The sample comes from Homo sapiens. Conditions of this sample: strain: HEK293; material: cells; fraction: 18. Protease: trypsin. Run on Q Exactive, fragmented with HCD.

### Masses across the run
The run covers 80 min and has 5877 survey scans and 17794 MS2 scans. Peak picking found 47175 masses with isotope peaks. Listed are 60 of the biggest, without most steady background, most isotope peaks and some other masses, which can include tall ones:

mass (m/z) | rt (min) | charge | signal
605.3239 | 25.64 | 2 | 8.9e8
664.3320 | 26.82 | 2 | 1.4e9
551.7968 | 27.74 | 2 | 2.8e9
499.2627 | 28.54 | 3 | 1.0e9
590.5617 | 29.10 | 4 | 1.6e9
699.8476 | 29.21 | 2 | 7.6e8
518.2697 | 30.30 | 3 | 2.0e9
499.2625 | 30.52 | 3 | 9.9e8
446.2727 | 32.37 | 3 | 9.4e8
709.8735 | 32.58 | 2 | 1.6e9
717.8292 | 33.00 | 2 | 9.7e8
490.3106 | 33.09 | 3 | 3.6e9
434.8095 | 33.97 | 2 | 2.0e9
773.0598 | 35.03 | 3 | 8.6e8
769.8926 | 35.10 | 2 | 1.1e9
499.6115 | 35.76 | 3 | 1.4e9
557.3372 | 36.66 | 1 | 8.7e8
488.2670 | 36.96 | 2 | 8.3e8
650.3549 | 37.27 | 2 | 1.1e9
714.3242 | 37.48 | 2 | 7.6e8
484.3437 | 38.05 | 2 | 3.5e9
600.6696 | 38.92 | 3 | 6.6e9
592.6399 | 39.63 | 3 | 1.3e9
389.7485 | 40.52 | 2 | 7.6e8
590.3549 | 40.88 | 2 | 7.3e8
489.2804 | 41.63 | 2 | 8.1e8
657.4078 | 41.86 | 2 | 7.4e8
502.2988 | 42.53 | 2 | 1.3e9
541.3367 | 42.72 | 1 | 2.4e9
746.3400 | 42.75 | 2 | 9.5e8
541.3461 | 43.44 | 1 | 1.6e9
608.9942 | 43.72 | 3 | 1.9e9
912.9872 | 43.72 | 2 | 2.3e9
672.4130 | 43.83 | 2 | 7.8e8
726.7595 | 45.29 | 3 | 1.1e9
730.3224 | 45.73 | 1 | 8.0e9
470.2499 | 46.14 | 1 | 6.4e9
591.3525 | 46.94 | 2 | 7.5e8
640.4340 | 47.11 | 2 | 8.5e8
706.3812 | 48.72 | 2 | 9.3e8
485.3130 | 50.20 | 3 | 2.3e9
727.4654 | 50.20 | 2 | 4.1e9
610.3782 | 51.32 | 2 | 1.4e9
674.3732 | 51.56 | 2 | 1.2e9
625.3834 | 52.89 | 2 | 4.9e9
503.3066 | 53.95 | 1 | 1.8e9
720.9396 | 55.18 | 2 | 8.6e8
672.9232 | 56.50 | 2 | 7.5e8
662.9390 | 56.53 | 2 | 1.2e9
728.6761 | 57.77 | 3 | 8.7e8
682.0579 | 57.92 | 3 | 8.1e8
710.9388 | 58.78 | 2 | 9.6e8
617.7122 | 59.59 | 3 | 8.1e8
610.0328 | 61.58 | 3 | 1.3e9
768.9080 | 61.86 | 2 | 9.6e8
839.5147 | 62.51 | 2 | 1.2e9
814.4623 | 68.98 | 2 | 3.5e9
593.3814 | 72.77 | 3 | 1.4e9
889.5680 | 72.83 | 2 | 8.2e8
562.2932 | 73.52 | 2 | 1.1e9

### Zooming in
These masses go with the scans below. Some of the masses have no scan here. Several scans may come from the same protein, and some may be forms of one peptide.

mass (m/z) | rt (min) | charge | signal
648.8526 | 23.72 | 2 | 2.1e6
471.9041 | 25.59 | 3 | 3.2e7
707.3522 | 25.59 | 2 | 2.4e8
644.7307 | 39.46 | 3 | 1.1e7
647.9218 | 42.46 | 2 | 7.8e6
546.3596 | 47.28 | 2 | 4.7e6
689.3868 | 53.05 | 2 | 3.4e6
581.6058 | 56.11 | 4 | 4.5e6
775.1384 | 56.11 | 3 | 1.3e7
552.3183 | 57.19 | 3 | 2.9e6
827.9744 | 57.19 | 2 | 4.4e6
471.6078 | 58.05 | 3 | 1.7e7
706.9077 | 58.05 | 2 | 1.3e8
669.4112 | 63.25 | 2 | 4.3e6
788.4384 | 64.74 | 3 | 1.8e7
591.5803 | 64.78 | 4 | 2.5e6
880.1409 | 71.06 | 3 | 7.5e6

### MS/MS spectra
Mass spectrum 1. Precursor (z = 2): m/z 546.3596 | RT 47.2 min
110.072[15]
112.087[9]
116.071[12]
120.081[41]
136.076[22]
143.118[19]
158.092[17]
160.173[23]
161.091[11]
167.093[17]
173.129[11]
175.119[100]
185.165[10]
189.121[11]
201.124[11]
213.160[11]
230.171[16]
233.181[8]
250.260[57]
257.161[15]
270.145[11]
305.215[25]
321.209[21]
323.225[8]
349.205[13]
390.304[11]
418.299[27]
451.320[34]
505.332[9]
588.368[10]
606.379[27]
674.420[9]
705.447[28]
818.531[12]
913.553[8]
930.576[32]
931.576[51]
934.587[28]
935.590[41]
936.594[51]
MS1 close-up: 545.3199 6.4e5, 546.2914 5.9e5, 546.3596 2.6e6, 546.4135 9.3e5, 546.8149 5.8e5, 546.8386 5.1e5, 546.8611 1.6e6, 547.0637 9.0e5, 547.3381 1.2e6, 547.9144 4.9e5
Matches: {"[TMTpro]-LSTVLVR": "almost certain, 99%"}
Marked peaks: 112.087 (Imm-R-NH3); 158.092 (y1-NH3); 175.119 (y1); 257.161 (y2-NH3); 305.215 (tag ion); 390.304 (a1); 418.299 (b1); 505.332 (b2); 588.368 (b3-H2O); 606.379 (b3); 674.420 (y6); 705.447 (b4); 818.531 (b5)

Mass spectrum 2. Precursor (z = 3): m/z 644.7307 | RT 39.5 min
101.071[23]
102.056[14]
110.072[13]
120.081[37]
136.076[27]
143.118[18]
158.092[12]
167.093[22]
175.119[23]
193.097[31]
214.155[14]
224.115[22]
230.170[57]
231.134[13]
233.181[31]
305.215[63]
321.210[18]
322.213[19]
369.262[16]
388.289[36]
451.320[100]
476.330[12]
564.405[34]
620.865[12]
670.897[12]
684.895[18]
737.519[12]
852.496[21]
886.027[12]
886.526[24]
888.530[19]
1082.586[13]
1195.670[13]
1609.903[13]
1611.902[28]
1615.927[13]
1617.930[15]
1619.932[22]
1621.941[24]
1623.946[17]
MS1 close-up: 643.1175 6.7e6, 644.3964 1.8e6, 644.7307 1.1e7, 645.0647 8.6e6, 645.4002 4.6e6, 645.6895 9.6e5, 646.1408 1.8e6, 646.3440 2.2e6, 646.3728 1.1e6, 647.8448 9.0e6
Matches: {"[TMTpro]-K[TMTpro]LTEC[Carbamidomethyl]QLK[TMTpro]": "almost certain, 99%"}
Marked peaks: 101.071 (Imm-Q); 102.056 (Imm-E); 305.215 (tag ion); 369.262 (b1++); 451.320 (y1); 476.330 (b3++); 564.405 (y2); 620.865 (b5++); 684.895 (b6++); 737.519 (b1); 852.496 (y4); 1082.586 (y6); 1195.670 (y7)

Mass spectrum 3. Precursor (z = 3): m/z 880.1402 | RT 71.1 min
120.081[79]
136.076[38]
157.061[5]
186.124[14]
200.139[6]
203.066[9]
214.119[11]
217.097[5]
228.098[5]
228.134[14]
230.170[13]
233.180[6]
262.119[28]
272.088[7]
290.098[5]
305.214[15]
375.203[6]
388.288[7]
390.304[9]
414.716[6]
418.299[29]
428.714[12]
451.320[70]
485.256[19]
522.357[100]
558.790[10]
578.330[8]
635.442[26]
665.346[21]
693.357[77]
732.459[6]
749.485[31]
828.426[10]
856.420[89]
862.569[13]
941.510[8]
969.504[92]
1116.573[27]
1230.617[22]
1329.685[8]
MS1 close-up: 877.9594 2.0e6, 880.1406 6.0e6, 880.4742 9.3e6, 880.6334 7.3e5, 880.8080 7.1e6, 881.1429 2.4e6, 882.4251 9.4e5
Matches: {"[TMTpro]-IC[Carbamidomethyl]DYLFNVSDSSALNLAK[TMTpro]": "almost certain, 99%"}
Marked peaks: 120.081 (Imm-F); 136.076 (Imm-Y); 186.124 (internal-NV-CO); 200.139 (internal-LN-CO); 203.066 (internal-SD); 214.119 (internal-NV); 228.134 (internal-LN); 262.119 (internal-FN); 272.088 (internal-SDS-H2O); 290.098 (internal-SDS); 305.214 (tag ion); 375.203 (internal-LFN); 390.304 (a1); 418.299 (b1); 451.320 (y1); 522.357 (y2); 578.330 (b2); 635.442 (y3); 693.357 (b3); 732.459 (y4-NH3); 749.485 (y4); 828.426 (a4); 856.420 (b4); 862.569 (y5); 941.510 (a5); 969.504 (b5); 1116.573 (b6); 1230.617 (b7); 1329.685 (b8)

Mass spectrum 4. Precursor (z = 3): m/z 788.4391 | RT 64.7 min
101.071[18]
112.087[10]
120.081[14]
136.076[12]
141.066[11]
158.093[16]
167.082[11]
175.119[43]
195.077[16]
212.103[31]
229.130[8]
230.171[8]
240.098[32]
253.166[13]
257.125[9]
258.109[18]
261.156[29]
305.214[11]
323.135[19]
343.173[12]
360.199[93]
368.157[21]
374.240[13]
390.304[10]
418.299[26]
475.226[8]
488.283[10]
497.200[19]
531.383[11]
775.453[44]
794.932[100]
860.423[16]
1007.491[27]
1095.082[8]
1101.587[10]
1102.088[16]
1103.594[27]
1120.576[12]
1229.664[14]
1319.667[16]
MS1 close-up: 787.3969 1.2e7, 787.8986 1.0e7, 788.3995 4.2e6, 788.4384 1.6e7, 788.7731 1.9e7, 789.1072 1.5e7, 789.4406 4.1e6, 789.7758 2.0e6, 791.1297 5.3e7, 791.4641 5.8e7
Matches: {"[TMTpro]-IIEDLRAQIFANTVDNAR": "almost certain, 99%"}
Marked peaks: 101.071 (Imm-Q); 112.087 (Imm-R-NH3); 120.081 (Imm-F); 158.093 (y1-NH3); 175.119 (y1); 229.130 (y2-NH3); 305.214 (tag ion); 343.173 (y3-NH3); 360.199 (y3); 390.304 (a1); 418.299 (b1); 475.226 (y4); 531.383 (b2); 775.453 (b4); 794.932 (y14++); 860.423 (y8); 1007.491 (y9); 1120.576 (y10); 1319.667 (y12)

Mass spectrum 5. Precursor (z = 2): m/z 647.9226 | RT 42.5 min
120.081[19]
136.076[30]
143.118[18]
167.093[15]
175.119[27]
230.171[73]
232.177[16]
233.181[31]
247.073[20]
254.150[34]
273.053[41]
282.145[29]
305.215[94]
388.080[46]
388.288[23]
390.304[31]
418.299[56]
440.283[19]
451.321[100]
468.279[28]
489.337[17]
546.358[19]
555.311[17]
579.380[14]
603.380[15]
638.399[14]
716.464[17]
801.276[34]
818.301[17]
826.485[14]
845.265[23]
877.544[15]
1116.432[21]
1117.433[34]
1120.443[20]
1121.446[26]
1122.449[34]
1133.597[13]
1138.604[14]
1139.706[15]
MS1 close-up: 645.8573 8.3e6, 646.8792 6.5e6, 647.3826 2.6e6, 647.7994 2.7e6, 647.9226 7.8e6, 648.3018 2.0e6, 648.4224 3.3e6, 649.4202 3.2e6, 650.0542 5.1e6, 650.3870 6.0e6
Matches: {"[TMTpro]-LAGGLQK[TMTpro]": "almost certain, 99%"}
Marked peaks: 305.215 (tag ion); 390.304 (a1); 418.299 (b1); 451.321 (y1); 489.337 (b2); 546.358 (b3); 579.380 (y2); 603.380 (b4); 716.464 (b5); 877.544 (y6)

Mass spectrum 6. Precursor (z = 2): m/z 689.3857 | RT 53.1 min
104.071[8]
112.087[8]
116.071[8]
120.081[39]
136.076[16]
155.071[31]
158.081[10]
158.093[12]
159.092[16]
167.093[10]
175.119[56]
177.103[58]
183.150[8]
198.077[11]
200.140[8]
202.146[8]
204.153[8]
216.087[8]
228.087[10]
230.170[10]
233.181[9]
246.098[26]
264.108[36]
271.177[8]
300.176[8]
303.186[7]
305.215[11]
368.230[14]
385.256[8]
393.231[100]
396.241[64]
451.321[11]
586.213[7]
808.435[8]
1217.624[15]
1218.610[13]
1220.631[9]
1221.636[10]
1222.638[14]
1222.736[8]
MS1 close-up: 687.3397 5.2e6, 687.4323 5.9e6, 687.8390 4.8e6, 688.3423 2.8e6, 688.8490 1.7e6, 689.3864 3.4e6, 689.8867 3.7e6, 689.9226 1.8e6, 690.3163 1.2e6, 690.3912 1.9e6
Matches: {"[TMTpro]-TLAGC[Carbamidomethyl]WPLR": "highly likely, 90%"}
Marked peaks: 112.087 (Imm-R-NH3); 158.093 (y1-NH3); 159.092 (Imm-W); 175.119 (y1); 271.177 (y2-NH3); 305.215 (tag ion); 368.230 (y3-NH3); 385.256 (y3)

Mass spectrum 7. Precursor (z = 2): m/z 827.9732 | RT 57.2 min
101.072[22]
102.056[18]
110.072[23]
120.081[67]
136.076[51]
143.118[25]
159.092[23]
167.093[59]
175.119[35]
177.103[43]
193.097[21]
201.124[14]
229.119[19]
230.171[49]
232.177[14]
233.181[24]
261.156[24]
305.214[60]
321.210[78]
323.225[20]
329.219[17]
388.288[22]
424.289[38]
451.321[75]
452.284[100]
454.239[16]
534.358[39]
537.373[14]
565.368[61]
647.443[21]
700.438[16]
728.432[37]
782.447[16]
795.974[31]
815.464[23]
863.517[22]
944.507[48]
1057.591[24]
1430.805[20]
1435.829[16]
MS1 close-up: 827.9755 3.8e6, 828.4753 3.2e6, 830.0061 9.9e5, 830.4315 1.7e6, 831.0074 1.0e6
Matches: {"[TMTpro]-FLYSELM[Oxidation]K[TMTpro]": "almost certain, 99%"}
Marked peaks: 102.056 (Imm-E); 120.081 (Imm-F); 136.076 (Imm-Y); 305.214 (tag ion); 424.289 (a1); 451.321 (y1); 452.284 (b1); 534.358 (y2-CH4SO); 537.373 (a2); 565.368 (b2); 647.443 (y3-CH4SO); 700.438 (a3); 728.432 (b3); 795.974 (prec-CH4SO++); 815.464 (b4); 863.517 (y5-CH4SO); 944.507 (b5); 1057.591 (b6)

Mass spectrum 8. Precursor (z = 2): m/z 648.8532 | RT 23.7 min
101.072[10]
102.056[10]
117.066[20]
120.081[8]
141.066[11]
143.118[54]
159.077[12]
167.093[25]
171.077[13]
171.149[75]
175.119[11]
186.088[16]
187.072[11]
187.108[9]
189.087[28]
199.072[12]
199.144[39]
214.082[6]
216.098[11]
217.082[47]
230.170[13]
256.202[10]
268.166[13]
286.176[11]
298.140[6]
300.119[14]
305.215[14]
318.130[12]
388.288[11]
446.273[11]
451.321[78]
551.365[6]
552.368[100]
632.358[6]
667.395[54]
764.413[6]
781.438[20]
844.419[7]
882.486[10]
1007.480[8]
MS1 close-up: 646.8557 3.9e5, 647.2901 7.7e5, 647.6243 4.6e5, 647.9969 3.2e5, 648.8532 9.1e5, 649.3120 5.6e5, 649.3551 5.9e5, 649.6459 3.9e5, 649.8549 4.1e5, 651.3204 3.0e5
Matches: {"VVSETNDTK[TMTpro]": "almost certain, 99%"}
Marked peaks: 102.056 (Imm-E); 171.149 (a2); 187.108 (internal-VS); 189.087 (internal-SE-CO); 199.072 (internal-SE-H2O); 199.144 (b2); 216.098 (internal-TN); 217.082 (internal-SE); 268.166 (b3-H2O); 286.176 (b3); 300.119 (internal-SET-H2O); 305.215 (tag ion); 318.130 (internal-SET); 451.321 (y1); 552.368 (y2); 667.395 (y3); 764.413 (y4-NH3); 781.438 (y4); 882.486 (y5)

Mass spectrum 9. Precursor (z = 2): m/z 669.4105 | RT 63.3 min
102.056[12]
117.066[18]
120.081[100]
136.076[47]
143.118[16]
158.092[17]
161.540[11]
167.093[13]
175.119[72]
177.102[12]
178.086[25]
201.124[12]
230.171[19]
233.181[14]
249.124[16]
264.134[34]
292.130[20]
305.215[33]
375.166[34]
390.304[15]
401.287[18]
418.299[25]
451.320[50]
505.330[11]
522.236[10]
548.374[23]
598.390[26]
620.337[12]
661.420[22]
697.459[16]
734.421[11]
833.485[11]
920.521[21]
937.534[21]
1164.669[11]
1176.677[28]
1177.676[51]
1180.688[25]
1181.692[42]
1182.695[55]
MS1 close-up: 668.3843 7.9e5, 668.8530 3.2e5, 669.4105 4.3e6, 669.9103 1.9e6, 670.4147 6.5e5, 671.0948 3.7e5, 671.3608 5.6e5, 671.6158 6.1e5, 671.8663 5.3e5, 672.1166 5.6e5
Matches: {"[TMTpro]-LSVGFELLR": "almost certain, 99%"}
Marked peaks: 102.056 (Imm-E); 120.081 (Imm-F); 158.092 (y1-NH3); 175.119 (y1); 305.215 (tag ion); 390.304 (a1); 401.287 (y3); 418.299 (b1); 505.330 (b2); 661.420 (b4); 734.421 (y6); 833.485 (y7); 920.521 (y8); 937.534 (b6)

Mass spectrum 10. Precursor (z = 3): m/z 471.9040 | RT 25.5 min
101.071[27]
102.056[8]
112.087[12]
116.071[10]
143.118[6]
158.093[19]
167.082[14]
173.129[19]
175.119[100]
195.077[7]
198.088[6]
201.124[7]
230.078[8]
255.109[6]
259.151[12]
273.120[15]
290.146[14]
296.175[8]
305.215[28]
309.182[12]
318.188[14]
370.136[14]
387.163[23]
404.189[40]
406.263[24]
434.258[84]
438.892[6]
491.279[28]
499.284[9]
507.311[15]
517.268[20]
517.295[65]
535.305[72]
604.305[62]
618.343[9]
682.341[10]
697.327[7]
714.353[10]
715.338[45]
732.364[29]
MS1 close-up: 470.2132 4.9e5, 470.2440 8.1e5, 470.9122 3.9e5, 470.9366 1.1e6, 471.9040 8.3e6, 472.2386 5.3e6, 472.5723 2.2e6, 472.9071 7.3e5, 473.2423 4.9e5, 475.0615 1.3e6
Matches: {"[TMTpro]-ETM[Oxidation]QSLNDR": "almost certain, 99%"}
Marked peaks: 101.071 (Imm-Q); 102.056 (Imm-E); 112.087 (Imm-R-NH3); 158.093 (y1-NH3); 173.129 (internal-SL-CO); 175.119 (y1); 201.124 (internal-SL); 230.078 (internal-ND); 273.120 (y2-NH3); 290.146 (y2); 305.215 (tag ion); 387.163 (y3-NH3); 404.189 (y3); 406.263 (a1); 434.258 (b1); 507.311 (a2); 517.268 (y4); 517.295 (b2-H2O); 535.305 (b2); 604.305 (y5); 618.343 (b3-CH4SO); 682.341 (b3); 714.353 (y6-H2O); 715.338 (y6-NH3); 732.364 (y6)

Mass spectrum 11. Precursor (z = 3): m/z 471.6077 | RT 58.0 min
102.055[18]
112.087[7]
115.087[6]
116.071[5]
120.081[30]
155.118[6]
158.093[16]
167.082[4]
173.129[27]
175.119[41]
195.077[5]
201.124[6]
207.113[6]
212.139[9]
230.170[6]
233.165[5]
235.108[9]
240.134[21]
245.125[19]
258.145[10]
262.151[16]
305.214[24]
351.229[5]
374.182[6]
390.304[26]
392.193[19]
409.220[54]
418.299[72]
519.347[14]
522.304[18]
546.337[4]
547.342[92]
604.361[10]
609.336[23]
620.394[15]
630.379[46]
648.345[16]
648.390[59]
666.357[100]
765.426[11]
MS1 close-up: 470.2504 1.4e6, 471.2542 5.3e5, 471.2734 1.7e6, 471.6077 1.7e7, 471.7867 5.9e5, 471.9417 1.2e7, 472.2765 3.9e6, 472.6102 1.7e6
Matches: {"[TMTpro]-LETVGSIFSR": "almost certain, 99%"}
Marked peaks: 102.055 (Imm-E); 112.087 (Imm-R-NH3); 120.081 (Imm-F); 158.093 (y1-NH3); 173.129 (internal-TV-CO); 175.119 (y1); 201.124 (internal-TV); 207.113 (internal-FS-CO); 235.108 (internal-FS); 240.134 (internal-TVG-H2O); 245.125 (y2-NH3); 258.145 (internal-TVG); 262.151 (y2); 305.214 (tag ion); 390.304 (a1); 392.193 (y3-NH3); 409.220 (y3); 418.299 (b1); 519.347 (a2); 522.304 (y4); 547.342 (b2); 609.336 (y5); 620.394 (a3); 630.379 (b3-H2O); 648.345 (y6-H2O); 648.390 (b3); 666.357 (y6); 765.426 (y7)

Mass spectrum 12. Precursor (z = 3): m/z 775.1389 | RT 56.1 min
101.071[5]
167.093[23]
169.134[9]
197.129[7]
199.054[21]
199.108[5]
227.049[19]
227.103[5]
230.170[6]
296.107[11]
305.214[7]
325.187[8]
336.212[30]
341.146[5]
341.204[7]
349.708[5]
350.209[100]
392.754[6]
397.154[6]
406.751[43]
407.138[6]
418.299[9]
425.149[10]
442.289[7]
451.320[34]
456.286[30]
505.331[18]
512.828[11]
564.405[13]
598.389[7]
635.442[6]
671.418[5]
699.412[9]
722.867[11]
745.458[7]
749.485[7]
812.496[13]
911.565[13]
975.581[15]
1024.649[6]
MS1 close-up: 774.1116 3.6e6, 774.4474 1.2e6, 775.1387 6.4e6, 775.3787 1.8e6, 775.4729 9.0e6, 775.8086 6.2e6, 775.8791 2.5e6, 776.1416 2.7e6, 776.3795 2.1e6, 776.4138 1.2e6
Matches: {"[TMTpro]-ISH[Carbamidomethyl]LVLPVQPENALK[TMTpro]": "highly likely, 90%"}
Marked peaks: 101.071 (Imm-Q); 169.134 (internal-PV-CO); 197.129 (internal-PV); 199.108 (internal-PE-CO); 227.103 (internal-PE); 305.214 (tag ion); 325.187 (internal-PVQ); 341.146 (internal-PEN); 341.204 (b3-H2O++); 350.209 (b3++); 406.751 (b4++); 418.299 (b1); 451.320 (y1); 456.286 (b5++); 505.331 (b2); 512.828 (b6++); 564.405 (y2); 635.442 (y3); 671.418 (a3); 699.412 (b3); 749.485 (y4); 812.496 (b4); 911.565 (b5); 975.581 (y6); 1024.649 (b6)

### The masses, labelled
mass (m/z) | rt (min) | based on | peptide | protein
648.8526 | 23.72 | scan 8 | VVSETNDTK[TMTpro] | KRT18 (or a close relative)
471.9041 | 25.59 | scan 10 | [TMTpro]-ETM[Oxidation]QSLNDR | KRT18 (or a close relative)
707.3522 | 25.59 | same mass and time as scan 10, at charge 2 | [TMTpro]-ETM[Oxidation]QSLNDR | KRT18 (or a close relative)
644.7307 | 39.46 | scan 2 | [TMTpro]-K[TMTpro]LTEC[Carbamidomethyl]QLK[TMTpro] | ADAR
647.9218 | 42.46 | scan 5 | [TMTpro]-LAGGLQK[TMTpro] | CTNNB1
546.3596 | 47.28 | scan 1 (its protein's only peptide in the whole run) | [TMTpro]-LSTVLVR | ARHGEF12 (rests on one peptide)
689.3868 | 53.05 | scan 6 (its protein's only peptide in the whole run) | [TMTpro]-TLAGC[Carbamidomethyl]WPLR | RHBDD3 (rests on one peptide)
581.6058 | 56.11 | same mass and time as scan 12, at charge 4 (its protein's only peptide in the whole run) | [TMTpro]-ISH[Carbamidomethyl]LVLPVQPENALK[TMTpro] | TOR1AIP1 (rests on one peptide)
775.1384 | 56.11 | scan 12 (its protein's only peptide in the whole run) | [TMTpro]-ISH[Carbamidomethyl]LVLPVQPENALK[TMTpro] | TOR1AIP1 (rests on one peptide)
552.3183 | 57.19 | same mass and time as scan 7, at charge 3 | [TMTpro]-FLYSELM[Oxidation]K[TMTpro] | ADAR
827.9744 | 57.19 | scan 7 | [TMTpro]-FLYSELM[Oxidation]K[TMTpro] | ADAR
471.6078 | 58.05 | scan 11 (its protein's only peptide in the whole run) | [TMTpro]-LETVGSIFSR | MRPS23 (rests on one peptide)
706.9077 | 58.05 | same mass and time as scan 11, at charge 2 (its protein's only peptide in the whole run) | [TMTpro]-LETVGSIFSR | MRPS23 (rests on one peptide)
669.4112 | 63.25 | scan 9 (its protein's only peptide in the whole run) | [TMTpro]-LSVGFELLR | GPATCH1 (rests on one peptide)
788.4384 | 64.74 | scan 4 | [TMTpro]-IIEDLRAQIFANTVDNAR | KRT18 (or a close relative)
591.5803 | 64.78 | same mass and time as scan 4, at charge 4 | [TMTpro]-IIEDLRAQIFANTVDNAR | KRT18 (or a close relative)
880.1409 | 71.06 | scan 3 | [TMTpro]-IC[Carbamidomethyl]DYLFNVSDSSALNLAK[TMTpro] | ADAR

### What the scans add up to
- Scans 2, 3 and 7: 3 peptides of Double-stranded RNA-specific adenosine deaminase (ADAR, P55265). These scans cover residues 303-320, 495-502 and 922-929 of its 1226 residues.
- Scans 4, 8 and 10: 3 peptides of Keratin, type I cytoskeletal 18 (KRT18, P05783). These scans cover residues 82-90, 132-149 and 418-426 of its 430 residues. 1 of the peptides could also come from a close relative.